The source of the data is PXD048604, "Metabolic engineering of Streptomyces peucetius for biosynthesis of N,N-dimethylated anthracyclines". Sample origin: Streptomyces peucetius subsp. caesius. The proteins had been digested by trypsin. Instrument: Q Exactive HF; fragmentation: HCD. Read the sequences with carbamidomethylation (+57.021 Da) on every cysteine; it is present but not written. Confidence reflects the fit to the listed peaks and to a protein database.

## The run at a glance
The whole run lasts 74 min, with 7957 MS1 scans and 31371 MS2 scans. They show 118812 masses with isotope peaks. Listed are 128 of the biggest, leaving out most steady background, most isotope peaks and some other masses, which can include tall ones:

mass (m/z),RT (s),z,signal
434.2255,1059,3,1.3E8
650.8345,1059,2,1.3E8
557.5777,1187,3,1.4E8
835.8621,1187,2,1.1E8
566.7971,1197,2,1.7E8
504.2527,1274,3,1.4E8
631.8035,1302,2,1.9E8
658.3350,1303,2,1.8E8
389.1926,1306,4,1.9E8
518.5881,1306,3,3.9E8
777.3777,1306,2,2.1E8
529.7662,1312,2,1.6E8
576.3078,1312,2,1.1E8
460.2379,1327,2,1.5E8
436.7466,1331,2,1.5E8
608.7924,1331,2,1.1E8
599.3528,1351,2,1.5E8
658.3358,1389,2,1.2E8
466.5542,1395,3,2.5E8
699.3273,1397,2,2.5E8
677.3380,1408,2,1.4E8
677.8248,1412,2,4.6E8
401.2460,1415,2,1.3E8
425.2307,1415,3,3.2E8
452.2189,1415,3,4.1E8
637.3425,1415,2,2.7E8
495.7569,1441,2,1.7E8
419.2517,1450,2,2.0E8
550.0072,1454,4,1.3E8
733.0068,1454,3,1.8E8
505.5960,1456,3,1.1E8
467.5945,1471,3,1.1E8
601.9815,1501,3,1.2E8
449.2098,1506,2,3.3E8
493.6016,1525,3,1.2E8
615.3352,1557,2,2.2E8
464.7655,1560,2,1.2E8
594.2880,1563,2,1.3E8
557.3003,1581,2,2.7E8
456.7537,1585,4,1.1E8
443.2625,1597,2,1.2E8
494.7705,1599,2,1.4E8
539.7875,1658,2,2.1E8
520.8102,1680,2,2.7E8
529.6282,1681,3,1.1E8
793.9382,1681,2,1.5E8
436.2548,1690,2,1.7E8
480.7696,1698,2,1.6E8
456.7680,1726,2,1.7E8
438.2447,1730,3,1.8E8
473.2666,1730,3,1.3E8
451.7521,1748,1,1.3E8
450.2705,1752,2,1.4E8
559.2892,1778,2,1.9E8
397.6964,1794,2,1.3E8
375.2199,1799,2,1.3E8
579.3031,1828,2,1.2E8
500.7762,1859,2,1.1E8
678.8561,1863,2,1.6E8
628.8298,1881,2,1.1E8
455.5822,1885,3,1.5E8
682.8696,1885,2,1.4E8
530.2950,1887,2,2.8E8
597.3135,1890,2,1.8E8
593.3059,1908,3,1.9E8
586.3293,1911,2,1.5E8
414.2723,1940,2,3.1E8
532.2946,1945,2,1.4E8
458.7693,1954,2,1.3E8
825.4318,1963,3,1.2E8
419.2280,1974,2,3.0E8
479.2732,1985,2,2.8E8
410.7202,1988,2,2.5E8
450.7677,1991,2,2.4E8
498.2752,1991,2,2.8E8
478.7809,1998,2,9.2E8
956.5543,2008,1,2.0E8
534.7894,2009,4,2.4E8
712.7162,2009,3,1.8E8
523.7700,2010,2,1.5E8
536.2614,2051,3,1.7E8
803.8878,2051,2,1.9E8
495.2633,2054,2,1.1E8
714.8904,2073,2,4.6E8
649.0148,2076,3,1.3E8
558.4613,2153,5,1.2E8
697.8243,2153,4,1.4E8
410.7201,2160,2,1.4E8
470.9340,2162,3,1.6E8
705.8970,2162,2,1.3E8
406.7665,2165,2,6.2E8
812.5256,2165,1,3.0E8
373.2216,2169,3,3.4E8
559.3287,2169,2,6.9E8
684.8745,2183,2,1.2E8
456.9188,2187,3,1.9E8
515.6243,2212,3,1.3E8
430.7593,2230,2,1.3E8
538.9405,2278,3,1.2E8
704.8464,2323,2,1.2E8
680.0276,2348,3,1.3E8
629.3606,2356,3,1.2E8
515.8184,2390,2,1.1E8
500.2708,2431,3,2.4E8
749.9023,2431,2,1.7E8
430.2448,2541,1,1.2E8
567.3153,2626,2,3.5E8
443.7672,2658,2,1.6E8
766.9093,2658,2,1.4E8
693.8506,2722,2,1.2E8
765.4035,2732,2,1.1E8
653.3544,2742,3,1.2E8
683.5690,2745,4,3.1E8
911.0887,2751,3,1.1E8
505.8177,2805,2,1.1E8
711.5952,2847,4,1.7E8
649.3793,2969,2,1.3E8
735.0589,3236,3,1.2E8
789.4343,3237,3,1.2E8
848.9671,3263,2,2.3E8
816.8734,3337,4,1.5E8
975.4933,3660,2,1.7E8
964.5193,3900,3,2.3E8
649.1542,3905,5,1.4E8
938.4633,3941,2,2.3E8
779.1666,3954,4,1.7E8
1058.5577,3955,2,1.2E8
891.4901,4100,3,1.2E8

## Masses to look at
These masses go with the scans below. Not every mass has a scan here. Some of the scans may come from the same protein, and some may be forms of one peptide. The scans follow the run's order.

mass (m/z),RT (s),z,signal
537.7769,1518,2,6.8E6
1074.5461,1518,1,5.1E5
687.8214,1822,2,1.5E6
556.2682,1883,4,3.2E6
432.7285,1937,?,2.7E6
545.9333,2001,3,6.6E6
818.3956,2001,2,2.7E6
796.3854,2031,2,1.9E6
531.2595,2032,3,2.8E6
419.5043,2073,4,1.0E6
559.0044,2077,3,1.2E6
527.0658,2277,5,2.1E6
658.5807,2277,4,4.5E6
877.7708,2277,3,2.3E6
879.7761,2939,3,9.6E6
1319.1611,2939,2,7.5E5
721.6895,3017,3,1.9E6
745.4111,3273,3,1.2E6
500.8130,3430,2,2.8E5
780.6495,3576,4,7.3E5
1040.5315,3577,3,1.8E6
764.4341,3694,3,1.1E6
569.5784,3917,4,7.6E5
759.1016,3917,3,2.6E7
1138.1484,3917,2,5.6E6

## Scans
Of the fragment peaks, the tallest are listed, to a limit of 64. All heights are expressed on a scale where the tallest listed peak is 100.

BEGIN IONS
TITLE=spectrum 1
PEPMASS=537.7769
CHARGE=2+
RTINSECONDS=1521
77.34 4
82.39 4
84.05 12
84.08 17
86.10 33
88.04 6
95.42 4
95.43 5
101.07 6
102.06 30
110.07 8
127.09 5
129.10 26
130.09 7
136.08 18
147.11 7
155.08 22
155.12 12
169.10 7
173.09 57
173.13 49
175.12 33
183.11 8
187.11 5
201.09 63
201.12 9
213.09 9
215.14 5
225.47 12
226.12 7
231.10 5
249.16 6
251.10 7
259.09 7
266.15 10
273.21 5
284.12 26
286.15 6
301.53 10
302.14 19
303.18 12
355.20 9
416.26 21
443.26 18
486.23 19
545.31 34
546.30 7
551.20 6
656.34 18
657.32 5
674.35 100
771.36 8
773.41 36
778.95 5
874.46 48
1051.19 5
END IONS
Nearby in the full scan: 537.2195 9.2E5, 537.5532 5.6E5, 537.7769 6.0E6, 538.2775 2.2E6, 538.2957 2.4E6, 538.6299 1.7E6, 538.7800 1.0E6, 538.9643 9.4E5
Ranking:
1. AETVEELQR (99%)
Fragment ions:
175.12: y1 +R
303.18: y2 +Q
416.26: y3 +L
545.31: y4 +E
674.35: y5 +E
773.41: y6 +V
874.46: y7 +T
201.09: b2 +AE
302.14: b3 +T
286.15: y2-17
656.34: y5-18
657.32: y5-17
284.12: b3-18
173.09: a2
173.13: int TV-28
183.11: int TV-18
201.12: int TV
213.09: int ET-18
231.10: int ET
259.09: int EE
84.05: E-18 immonium
86.10: L/I immonium
101.07: Q immonium
102.06: E immonium

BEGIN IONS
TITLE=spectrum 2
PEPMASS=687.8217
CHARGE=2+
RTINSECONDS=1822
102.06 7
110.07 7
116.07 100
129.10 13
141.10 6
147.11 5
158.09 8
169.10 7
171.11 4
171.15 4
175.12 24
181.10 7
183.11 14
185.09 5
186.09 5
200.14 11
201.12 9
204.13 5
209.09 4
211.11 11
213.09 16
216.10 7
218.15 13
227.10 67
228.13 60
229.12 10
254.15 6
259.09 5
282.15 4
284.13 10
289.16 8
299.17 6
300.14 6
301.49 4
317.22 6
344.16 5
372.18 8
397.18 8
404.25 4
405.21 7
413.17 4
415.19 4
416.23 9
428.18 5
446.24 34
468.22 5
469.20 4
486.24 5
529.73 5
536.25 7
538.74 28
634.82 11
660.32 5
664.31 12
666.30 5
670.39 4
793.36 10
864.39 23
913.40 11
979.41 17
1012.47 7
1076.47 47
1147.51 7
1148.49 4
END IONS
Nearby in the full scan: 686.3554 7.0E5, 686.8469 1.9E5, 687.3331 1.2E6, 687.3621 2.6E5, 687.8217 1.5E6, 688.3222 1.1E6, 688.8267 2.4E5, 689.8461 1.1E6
Ranking:
1. LNAPDAEQMTER (99%)
Fragment ions:
175.12: y1 +R
405.21: y3 +TE
536.25: y4 +M
664.31: y5 +Q
793.36: y6 +E
397.18: y6^2+
864.39: y7 +A
979.41: y8 +D
1076.47: y9 +P
538.74: y9^2+
1147.51: y10 +A
228.13: b2 +LN
299.17: b3 +A
158.09: y1-17
529.73: y9-18^2+
211.11: b2-17
282.15: b3-17
200.14: a2
284.13: int APD
413.17: int PDAE
102.06: E immonium

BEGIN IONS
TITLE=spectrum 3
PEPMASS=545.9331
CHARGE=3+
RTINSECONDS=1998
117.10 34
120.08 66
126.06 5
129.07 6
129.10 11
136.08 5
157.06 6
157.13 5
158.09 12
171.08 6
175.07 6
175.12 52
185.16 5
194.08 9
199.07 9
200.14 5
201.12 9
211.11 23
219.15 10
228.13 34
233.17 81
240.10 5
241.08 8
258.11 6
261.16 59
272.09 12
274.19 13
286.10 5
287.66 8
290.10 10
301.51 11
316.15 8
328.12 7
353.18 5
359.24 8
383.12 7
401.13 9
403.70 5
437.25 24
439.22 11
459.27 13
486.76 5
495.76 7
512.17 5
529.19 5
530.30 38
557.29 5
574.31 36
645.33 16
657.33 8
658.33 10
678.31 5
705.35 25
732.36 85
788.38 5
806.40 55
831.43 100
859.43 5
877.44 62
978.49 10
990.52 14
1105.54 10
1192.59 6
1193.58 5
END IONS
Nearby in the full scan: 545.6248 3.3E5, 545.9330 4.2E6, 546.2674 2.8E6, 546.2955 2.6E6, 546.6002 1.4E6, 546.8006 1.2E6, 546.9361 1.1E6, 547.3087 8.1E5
Ranking:
1. VQESSDLATMHYVR (99%)
Fragment ions:
175.12: y1 +R
274.19: y2 +V
437.25: y3 +Y
574.31: y4 +H
287.66: y4^2+
705.35: y5 +M
353.18: y5^2+
806.40: y6 +T
403.70: y6^2+
877.44: y7 +A
439.22: y7^2+
990.52: y8 +L
495.76: y8^2+
1192.59: y10 +SD
228.13: b2 +VQ
158.09: y1-17
557.29: y4-17
859.43: y7-18
486.76: y8-18^2+
211.11: b2-17
200.14: a2
272.09: int SSD-18
290.10: int SSD
136.08: Y immonium

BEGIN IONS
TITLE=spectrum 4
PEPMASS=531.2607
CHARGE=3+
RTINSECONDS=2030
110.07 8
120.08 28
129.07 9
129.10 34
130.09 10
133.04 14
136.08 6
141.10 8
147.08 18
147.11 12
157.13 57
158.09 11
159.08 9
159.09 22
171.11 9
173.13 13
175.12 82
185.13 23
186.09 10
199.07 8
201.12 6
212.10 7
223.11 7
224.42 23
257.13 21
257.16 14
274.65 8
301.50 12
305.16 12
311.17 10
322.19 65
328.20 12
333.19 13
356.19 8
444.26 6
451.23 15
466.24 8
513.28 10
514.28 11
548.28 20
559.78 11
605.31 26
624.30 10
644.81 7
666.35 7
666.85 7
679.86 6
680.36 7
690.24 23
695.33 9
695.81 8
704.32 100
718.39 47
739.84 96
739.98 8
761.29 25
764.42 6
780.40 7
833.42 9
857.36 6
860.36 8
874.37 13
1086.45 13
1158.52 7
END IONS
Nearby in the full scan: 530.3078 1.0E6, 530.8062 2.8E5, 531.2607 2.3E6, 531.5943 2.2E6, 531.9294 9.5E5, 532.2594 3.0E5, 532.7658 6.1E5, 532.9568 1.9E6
Ranking:
1. LACEREDLGPEFR (90%)
Fragment ions:
175.12: y1 +R
322.19: y2 +F
451.23: y3 +E
548.28: y4 +P
274.65: y4^2+
605.31: y5 +G
718.39: y6 +L
833.42: y7 +D
559.78: y9^2+ +RE
624.30: y10^2+ +E
704.32: y11^2+ +C
739.84: y12^2+ +A
185.13: b2 +LA
874.37: b7
158.09: y1-17
305.16: y2-17
695.81: y11-17^2+
157.13: a2
171.11: int LG
120.08: F immonium
133.04: C(cam) immonium

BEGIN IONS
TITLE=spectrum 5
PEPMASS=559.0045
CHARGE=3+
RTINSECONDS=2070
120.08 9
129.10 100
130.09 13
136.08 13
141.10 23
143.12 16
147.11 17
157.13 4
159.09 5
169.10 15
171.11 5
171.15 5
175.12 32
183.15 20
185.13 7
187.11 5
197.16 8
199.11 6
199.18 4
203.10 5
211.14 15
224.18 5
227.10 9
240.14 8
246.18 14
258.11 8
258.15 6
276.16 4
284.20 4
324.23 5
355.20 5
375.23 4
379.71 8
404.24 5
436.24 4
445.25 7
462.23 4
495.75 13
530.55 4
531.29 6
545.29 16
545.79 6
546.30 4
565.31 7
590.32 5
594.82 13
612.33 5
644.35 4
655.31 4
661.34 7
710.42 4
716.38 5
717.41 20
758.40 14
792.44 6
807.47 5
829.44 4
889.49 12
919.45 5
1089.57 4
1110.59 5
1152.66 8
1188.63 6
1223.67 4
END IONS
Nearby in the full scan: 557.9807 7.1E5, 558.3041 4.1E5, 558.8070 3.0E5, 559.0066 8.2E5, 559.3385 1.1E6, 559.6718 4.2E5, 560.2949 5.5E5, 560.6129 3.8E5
Ranking:
1. KLPLIDEERHVVVK (90%)
Fragment ions:
147.11: y1 +K
246.18: y2 +V
1110.59: y9
1223.67: y10 +I
612.33: y10^2+
717.41: y12^2+ +PL
129.10: y1-18
130.09: y1-17
224.18: b2-18
792.44: b7-17

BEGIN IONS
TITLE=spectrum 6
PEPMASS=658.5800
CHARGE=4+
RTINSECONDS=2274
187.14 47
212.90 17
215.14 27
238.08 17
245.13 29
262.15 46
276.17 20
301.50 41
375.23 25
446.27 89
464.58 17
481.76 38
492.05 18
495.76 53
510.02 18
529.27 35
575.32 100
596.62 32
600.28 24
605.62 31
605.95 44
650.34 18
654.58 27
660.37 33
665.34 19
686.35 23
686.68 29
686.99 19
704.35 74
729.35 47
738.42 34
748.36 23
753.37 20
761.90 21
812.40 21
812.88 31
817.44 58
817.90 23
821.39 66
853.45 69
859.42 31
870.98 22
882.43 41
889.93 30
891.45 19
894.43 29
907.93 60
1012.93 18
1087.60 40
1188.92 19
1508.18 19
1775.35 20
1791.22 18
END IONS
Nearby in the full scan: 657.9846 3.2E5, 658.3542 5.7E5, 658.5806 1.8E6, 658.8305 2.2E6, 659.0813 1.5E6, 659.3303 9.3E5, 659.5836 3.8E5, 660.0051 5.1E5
Ranking:
1. NKRPLEDHFDRNYELEEALSR (90%)
Fragment ions:
262.15: y2 +SR
375.23: y3 +L
446.27: y4 +A
575.32: y5 +E
704.35: y6 +E
817.44: y7 +L
821.39: y13^2+
889.93: y14^2+ +H
738.42: b6
853.45: b7 +D
495.76: b8^2+ +H
907.93: b14^2+
605.62: b14^3+
729.35: b17^3+ +LEE
245.13: y2-17
686.35: y6-18
812.40: y13-18^2+
812.88: y13-17^2+
753.37: b12-17^2+
605.95: b14^3+ isotope

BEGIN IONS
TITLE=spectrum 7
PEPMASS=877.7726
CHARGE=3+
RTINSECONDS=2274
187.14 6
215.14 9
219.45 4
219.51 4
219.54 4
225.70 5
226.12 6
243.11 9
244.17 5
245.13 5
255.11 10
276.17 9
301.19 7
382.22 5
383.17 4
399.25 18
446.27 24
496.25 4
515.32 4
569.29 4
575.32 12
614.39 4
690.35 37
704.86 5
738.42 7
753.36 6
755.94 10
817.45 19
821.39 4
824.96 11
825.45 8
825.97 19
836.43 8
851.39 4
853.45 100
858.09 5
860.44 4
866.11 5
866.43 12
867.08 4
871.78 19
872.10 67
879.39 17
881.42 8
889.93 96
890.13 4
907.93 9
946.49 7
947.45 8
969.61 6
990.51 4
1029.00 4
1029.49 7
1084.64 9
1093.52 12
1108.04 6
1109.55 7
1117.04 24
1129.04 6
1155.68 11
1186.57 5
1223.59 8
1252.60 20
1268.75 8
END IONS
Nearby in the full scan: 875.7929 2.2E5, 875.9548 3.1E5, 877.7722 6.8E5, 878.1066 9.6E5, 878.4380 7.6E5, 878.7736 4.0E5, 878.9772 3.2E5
The same neutral mass as scan 6, in a different charge state and at about the same time. Recurring here: that scan's b6, b7, b14^2+, y4, y5, y7, y13^2+ and y14^2+.
Ranking:
1. NKRPLEDHFDRNYELEEALSR (99%)
Fragment ions:
446.27: y4
575.32: y5 +E
817.45: y7 +LE
946.49: y8 +E
1109.55: y9 +Y
1223.59: y10 +N
690.35: y11^2+ +R
821.39: y13^2+ +FD
889.93: y14^2+ +H
947.45: y15^2+ +D
1117.04: y18^2+ +PLE
399.25: b3 +NKR
738.42: b6 +PLE
853.45: b7 +D
990.51: b8 +H
569.29: b9^2+ +F
1252.60: b10 +D
704.86: b11^2+ +R
907.93: b14^2+ +NYE
1029.00: b16^2+ +LE
1093.52: b17^2+ +E
1129.04: b18^2+ +A
245.13: y2-17
881.42: y14-17^2+
1108.04: y18-18^2+
1186.57: y19-17^2+
226.12: b2-17
382.22: b3-17
836.43: b7-17
753.36: b12-17^2+
872.10: p-17^3+
1029.49: b16^2+ isotope

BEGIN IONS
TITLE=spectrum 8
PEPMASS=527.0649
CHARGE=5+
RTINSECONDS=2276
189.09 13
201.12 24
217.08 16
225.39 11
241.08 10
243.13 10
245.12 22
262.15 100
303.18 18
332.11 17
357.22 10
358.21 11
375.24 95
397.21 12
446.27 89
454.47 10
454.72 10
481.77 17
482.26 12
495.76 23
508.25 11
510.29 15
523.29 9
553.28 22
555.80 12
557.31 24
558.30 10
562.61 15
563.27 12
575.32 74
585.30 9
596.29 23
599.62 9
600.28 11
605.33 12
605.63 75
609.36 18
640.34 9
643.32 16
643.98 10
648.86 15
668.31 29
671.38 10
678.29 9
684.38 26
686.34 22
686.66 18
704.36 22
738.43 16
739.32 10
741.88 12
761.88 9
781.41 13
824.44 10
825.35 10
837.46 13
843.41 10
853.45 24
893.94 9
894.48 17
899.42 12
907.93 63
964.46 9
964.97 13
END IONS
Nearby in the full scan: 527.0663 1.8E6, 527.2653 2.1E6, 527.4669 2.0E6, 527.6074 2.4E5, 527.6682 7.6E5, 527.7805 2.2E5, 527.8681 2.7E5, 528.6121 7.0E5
Same neutral mass as scan 6, at another charge and at about the same time. Recurring here: scan 6's b8^2+, b14^2+, b14^3+, y2, y3, y4, y5 and y6.
Ranking:
1. NKRPLEDHFDRNYELEEALSR (99%)
Fragment ions:
262.15: y2 +SR
375.24: y3 +L
446.27: y4 +A
575.32: y5 +E
704.36: y6 +E
738.43: b6
853.45: b7 +D
495.76: b8^2+ +H
761.88: b12^2+
508.25: b12^3+
843.41: b13^2+ +Y
562.61: b13^3+
907.93: b14^2+ +E
605.63: b14^3+
964.46: b15^2+ +L
643.32: b15^3+
686.34: b16^3+ +E
245.12: y2-17
357.22: y3-18
358.21: y3-17
557.31: y5-18
899.42: b14-17^2+
201.12: int LS
243.13: int LE
964.97: b15^2+ isotope

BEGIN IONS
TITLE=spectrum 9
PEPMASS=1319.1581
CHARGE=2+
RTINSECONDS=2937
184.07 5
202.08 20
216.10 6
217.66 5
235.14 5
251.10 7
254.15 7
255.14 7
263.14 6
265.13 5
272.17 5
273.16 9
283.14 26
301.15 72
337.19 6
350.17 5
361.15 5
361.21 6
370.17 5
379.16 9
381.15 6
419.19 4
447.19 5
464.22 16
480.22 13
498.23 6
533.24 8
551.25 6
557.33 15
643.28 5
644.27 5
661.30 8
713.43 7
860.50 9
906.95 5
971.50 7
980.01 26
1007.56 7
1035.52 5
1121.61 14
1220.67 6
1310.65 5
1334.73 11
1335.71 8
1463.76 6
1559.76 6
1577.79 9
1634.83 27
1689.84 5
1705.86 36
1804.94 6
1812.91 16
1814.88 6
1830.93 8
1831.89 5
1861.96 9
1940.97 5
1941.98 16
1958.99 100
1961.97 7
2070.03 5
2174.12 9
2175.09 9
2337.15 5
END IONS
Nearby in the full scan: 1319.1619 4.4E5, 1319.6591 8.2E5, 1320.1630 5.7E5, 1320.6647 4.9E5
Ranking:
1. NSVYSQPGVAGNENVNFFRPVVDK (99%)
Fragment ions:
361.21: y3 +VDK
557.33: y5 +PV
713.43: y6 +R
860.50: y7 +F
1007.56: y8 +F
1121.61: y9 +N
1220.67: y10 +V
1334.73: y11 +N
1463.76: y12 +E
1577.79: y13 +N
1634.83: y14 +G
1705.86: y15 +A
1804.94: y16 +V
1861.96: y17 +G
1958.99: y18 +P
980.01: y18^2+
2174.12: y20 +SQ
2337.15: y21 +Y
202.08: b2 +NS
301.15: b3 +V
464.22: b4 +Y
551.25: b5 +S
1940.97: y18-18
1941.98: y18-17
971.50: y18-17^2+
2070.03: y19-17
1035.52: y19-17^2+
184.07: b2-18
283.14: b3-18
447.19: b4-17
533.24: b5-18
661.30: b6-18
273.16: a3
1310.65: p-17^2+
216.10: int SQ
235.14: int VY-28
251.10: int YS
254.15: int PGV
263.14: int VY
350.17: int SVY
361.15: int YSQ-18
370.17: int SQPG
379.16: int YSQ

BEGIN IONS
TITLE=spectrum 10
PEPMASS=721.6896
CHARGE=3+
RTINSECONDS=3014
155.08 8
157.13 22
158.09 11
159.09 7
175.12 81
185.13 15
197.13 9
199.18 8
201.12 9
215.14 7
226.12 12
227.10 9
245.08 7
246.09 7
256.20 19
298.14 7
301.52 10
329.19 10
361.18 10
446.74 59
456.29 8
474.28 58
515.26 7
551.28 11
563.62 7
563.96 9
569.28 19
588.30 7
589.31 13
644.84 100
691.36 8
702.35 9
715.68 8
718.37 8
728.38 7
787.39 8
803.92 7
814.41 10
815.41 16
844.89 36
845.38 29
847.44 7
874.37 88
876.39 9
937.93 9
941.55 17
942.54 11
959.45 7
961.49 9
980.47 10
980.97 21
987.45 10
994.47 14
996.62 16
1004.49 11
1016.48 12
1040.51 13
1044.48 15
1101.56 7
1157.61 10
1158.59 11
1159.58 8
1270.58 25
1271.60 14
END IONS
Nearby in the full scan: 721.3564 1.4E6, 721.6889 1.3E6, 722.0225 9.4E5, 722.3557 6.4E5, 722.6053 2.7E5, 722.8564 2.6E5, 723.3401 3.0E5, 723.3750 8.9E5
Ranking:
1. LACEREDLGPEFRDWLR selected as M+1 (99%)
Fragment ions:
175.12: y1 +R
474.28: y3 +WL
589.31: y4 +D
446.74: y6^2+ +FR
588.30: y9^2+ +GPE
644.84: y10^2+ +L
702.35: y11^2+ +D
185.13: b2 +LA
874.37: b7
987.45: b8 +L
1044.48: b9 +G
1270.58: b11 +PE
844.89: b14^2+ +FRD
937.93: b15^2+ +W
994.47: b16^2+ +L
158.09: y1-17
728.38: y5-17
1004.49: y7-17
1101.56: y8-17
551.28: y8-17^2+
980.47: y15-18^2+
1016.48: y16-17^2+
157.13: a2
715.68: p-17^3+
155.08: int GP
227.10: int PE
245.08: int ED
159.09: W immonium
980.97: y15-18^2+ isotope

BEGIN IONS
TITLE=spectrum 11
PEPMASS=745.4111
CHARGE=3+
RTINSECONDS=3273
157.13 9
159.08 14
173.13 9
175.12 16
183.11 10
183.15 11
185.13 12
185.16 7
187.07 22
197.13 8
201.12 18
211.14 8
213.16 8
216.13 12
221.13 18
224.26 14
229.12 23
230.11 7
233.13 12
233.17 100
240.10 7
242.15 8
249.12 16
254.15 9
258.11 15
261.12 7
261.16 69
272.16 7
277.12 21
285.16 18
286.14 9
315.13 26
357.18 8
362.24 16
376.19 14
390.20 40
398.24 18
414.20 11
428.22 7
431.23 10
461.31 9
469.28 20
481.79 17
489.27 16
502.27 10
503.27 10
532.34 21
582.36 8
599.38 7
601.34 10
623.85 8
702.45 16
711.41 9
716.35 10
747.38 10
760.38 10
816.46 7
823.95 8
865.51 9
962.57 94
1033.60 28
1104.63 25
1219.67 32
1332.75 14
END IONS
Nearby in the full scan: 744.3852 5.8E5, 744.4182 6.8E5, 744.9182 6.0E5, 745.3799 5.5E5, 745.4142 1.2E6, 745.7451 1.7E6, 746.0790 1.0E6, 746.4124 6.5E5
Ranking:
1. LFEVVGEQIDAAPYGIAVSKK (99%)
Fragment ions:
362.24: y3 +SKK
461.31: y4 +V
532.34: y5 +A
702.45: y7 +GI
865.51: y8 +Y
962.57: y9 +P
481.79: y9^2+
1033.60: y10 +A
1104.63: y11 +A
1219.67: y12 +D
1332.75: y13 +I
823.95: y16^2+ +GEQ
261.16: b2 +LF
390.20: b3 +E
489.27: b4 +V
601.34: y12-18^2+
233.17: a2
157.13: int IA-28
159.08: int GE-28
185.13: int IA
187.07: int GE
201.12: int EV-28
216.13: int SK
229.12: int EV
230.11: int EQ-28
233.13: int PY-28
240.10: int EQ-18
242.15: int QI
249.12: int FE-28
258.11: int EQ
261.12: int PY
277.12: int FE
286.14: int VGE
315.13: int GEQ
357.18: int QID
376.19: int FEV
414.20: int VGEQ
428.22: int GEQI
431.23: int PYGI
502.27: int PYGIA

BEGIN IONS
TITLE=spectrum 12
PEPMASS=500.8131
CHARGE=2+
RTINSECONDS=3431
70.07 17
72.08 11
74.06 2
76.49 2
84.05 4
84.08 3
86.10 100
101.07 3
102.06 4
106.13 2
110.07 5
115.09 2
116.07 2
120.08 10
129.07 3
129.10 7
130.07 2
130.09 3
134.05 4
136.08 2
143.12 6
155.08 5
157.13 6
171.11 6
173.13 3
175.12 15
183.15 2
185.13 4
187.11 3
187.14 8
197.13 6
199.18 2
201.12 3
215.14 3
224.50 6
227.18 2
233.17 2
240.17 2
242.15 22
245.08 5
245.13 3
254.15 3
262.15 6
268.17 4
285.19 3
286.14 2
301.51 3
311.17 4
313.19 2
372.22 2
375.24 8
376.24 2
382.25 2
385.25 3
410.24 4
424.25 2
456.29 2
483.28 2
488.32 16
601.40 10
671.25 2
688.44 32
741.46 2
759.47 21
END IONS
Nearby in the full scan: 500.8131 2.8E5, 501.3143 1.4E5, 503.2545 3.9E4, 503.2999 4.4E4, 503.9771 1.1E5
Ranking:
1. AGLASLLLSR (99%)
Fragment ions:
175.12: y1 +R
262.15: y2 +S
375.24: y3 +L
488.32: y4 +L
601.40: y5 +L
688.44: y6 +S
759.47: y7 +A
129.07: b2 +AG
242.15: b3 +L
313.19: b4 +A
245.13: y2-17
741.46: y7-18
456.29: y9-18^2+
101.07: a2
285.19: a4
143.12: int GL-28
157.13: int LA-28
171.11: int GL
173.13: int SL-28
185.13: int LA
199.18: int LL-28
201.12: int SL
227.18: int LL
86.10: L/I immonium

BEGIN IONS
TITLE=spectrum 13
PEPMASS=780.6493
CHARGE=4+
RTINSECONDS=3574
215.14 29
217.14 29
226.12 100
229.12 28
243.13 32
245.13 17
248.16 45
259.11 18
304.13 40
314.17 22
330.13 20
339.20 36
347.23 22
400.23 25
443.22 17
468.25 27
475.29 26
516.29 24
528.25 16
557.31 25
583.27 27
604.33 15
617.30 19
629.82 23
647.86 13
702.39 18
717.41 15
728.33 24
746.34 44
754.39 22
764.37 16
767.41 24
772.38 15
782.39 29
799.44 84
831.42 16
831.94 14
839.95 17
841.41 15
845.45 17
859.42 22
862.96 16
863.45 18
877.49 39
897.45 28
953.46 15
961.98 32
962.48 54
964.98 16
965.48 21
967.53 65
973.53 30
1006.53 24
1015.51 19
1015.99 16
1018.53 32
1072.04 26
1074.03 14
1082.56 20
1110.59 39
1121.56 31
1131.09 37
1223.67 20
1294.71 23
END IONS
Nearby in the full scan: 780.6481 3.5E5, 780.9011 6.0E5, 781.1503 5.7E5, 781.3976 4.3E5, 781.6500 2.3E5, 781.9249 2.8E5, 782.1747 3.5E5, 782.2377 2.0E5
Ranking:
1. TAMLEAELPQLEDQQQALHQQLEQVTK (99%)
Fragment ions:
248.16: y2 +TK
347.23: y3 +V
475.29: y4 +Q
604.33: y5 +E
717.41: y6 +L
973.53: y8 +QQ
1110.59: y9 +H
1223.67: y10 +L
1294.71: y11 +A
647.86: y11^2+
839.95: y14^2+ +QQQ
897.45: y15^2+ +D
961.98: y16^2+ +E
1018.53: y17^2+ +L
1082.56: y18^2+ +Q
1131.09: y19^2+ +P
754.39: y19^3+
304.13: b3 +TAM
617.30: b6 +LEA
746.34: b7 +E
859.42: b8 +L
1074.03: b19^2+
767.41: y13-17^2+
831.42: y14-17^2+
953.46: y16-17^2+
528.25: b5-18
728.33: b7-18
841.41: b8-18
314.17: int LEA
330.13: int EAE
339.20: int LPQ
443.22: int LEAE
468.25: int ELPQ
583.27: int PQLED
962.48: y16^2+ isotope

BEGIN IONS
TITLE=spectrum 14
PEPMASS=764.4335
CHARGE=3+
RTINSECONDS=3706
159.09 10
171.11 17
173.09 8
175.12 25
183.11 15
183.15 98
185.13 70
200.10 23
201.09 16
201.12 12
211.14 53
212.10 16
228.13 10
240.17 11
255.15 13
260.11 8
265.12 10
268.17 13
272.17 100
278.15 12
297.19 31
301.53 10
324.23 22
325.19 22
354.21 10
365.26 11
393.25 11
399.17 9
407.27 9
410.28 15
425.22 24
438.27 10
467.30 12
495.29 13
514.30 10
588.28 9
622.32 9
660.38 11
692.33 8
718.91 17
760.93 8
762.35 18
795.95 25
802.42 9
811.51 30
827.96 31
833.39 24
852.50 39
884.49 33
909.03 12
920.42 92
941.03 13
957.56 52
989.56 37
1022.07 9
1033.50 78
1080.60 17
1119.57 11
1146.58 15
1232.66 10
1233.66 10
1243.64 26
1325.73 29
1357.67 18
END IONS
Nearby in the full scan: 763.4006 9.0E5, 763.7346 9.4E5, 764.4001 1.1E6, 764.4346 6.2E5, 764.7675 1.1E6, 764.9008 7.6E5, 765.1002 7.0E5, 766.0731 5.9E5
Ranking:
1. LAEPLLAM[Oxidation]SIRPGDALLLEPR (99%)
Fragment ions:
175.12: y1 +R
272.17: y2 +P
514.30: y4 +LE
811.51: y7 +ALL
1080.60: y10 +PGD
718.91: y13^2+ +SIR
827.96: y15^2+ +AM[Oxidation]
884.49: y16^2+ +L
989.56: y18^2+ +PL
185.13: b2 +LA
255.15: y2-17
795.95: y15-64^2+
852.50: y16-64^2+
957.56: y18-64^2+
324.23: int PLL
Probable co-eluting peptide: GIGGPILSASSYFMK [z=2] - b2 171.11, b3 228.13, y2 278.15, y3 425.22, b6 495.29, y4 588.28, y6 762.35, y7 833.39, y8 920.42, y9 1033.50, y10 1146.58, y11 1243.64

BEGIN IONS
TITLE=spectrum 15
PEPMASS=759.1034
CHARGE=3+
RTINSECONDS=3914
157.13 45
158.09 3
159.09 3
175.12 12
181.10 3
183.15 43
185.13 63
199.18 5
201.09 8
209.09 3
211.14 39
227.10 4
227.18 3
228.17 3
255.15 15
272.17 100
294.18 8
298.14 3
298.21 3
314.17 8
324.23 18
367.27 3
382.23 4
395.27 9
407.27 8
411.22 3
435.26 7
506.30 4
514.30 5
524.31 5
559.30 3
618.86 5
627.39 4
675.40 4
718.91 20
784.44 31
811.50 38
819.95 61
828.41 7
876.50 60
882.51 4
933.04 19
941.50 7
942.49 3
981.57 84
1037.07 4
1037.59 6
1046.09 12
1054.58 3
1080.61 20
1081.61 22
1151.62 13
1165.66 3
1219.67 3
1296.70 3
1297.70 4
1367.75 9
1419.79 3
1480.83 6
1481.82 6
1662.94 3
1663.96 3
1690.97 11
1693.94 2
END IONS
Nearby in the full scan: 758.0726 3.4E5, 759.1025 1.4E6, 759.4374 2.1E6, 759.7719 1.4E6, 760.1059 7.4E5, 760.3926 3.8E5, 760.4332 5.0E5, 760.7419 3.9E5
Against scan 14, the neutral mass is about 15.99 Da lighter. The peaks in common include scan 14's b2, y1, y2, y4, y7, y10 and y13^2+. Moved by the same mass, divided by the ion's charge: scan 14's y15^2+ to 819.95, y16^2+ to 876.50, y18^2+ to 981.57.
Ranking:
1. LAEPLLAMSIRPGDALLLEPR (99%)
Fragment ions:
175.12: y1 +R
272.17: y2 +P
514.30: y4 +LE
627.39: y5 +L
811.50: y7 +AL
1080.61: y10 +PGD
618.86: y11^2+ +R
675.40: y12^2+ +I
718.91: y13^2+ +S
784.44: y14^2+ +M
819.95: y15^2+ +A
876.50: y16^2+ +L
933.04: y17^2+ +L
981.57: y18^2+ +P
1046.09: y19^2+ +E
1081.61: y20^2+ +A
185.13: b2 +LA
314.17: b3 +E
411.22: b4 +P
524.31: b5 +L
158.09: y1-17
255.15: y2-17
1419.79: y13-17
1037.07: y19-18^2+
506.30: b5-18
157.13: a2
183.15: int PL-28
199.18: int LL-28
201.09: int AE
209.09: int EP-18
211.14: int PL
227.10: int EP
227.18: int LL
298.14: int AEP
298.21: int LLA
324.23: int PLL
395.27: int PLLA

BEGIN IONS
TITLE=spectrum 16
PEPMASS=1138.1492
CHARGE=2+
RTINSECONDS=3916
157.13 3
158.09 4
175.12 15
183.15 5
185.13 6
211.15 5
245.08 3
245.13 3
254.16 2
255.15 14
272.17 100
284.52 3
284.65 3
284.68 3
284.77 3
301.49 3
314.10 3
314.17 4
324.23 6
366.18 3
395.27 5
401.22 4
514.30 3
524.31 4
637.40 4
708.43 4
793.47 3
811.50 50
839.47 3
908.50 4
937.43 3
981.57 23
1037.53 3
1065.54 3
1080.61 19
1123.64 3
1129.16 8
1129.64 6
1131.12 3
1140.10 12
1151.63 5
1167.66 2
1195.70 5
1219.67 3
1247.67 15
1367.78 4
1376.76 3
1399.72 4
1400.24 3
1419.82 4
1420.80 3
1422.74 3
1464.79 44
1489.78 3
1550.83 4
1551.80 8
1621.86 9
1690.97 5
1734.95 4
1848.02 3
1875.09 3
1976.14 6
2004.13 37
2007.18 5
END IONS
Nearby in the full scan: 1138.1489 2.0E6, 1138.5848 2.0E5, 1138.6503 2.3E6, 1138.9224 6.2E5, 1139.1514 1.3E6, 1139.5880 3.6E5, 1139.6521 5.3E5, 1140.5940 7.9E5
Same neutral mass as scan 15, in a different charge state and at about the same time. The peaks in common include that scan's b3, b5, y1, y2, y4, y7, y10 and y18^2+.
Ranking:
1. LAEPLLAMSIRPGDALLLEPR (99%)
Fragment ions:
175.12: y1 +R
272.17: y2 +P
401.22: y3 +E
514.30: y4 +L
811.50: y7 +ALL
1080.61: y10 +PGD
981.57: y18^2+
185.13: b2 +LA
314.17: b3 +E
524.31: b5 +PL
637.40: b6 +L
708.43: b7 +A
839.47: b8 +M
1195.70: b11 +SIR
1464.79: b14 +PGD
1875.09: b18
2004.13: b19 +E
158.09: y1-17
254.16: y2-18
255.15: y2-17
1219.67: y11-17
1419.82: y13-17
1550.83: y14-17
1621.86: y15-17
1734.95: y16-17
1848.02: y17-17
908.50: b9-18
157.13: a2
1976.14: a19
1129.16: p-18^2+
1129.64: p-17^2+
183.15: int PL-28
211.15: int PL
324.23: int PLL
395.27: int PLLA

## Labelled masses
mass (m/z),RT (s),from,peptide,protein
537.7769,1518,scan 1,AETVEELQR,-
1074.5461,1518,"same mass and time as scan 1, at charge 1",AETVEELQR,-
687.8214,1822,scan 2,LNAPDAEQMTER,-
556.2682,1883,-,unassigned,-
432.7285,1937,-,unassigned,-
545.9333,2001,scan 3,VQESSDLATMHYVR,galU
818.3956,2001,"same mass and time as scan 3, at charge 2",VQESSDLATMHYVR,galU
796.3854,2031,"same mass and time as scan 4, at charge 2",LACEREDLGPEFR,galU
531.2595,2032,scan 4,LACEREDLGPEFR,galU
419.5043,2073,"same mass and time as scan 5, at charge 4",KLPLIDEERHVVVK,-
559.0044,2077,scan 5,KLPLIDEERHVVVK,-
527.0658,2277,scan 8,NKRPLEDHFDRNYELEEALSR,galU
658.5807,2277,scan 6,NKRPLEDHFDRNYELEEALSR,galU
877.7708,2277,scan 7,NKRPLEDHFDRNYELEEALSR,galU
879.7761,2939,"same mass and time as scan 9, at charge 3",NSVYSQPGVAGNENVNFFRPVVDK,-
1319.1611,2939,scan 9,NSVYSQPGVAGNENVNFFRPVVDK,-
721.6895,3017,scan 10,LACEREDLGPEFRDWLR selected as M+1,galU
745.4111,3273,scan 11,LFEVVGEQIDAAPYGIAVSKK,-
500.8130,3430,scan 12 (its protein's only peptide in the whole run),AGLASLLLSR,ATP-binding cassette domain-containing protein (A0ABY6IG73) (rests on one peptide)
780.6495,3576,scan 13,TAMLEAELPQLEDQQQALHQQLEQVTK,-
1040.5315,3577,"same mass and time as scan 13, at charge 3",TAMLEAELPQLEDQQQALHQQLEQVTK,-
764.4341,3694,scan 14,LAEPLLAM[Oxidation]SIRPGDALLLEPR,-
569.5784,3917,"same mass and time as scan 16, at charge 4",LAEPLLAMSIRPGDALLLEPR,-
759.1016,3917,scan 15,LAEPLLAMSIRPGDALLLEPR,-
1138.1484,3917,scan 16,LAEPLLAMSIRPGDALLLEPR,-

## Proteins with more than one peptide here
- Scans 3, 4, 6, 7, 8 and 10: 4 peptides of UTP--glucose-1-phosphate uridylyltransferase (galU, A0ABY6I6N6). These scans cover residues 64-84, 94-107 and 285-301 of its 308 residues.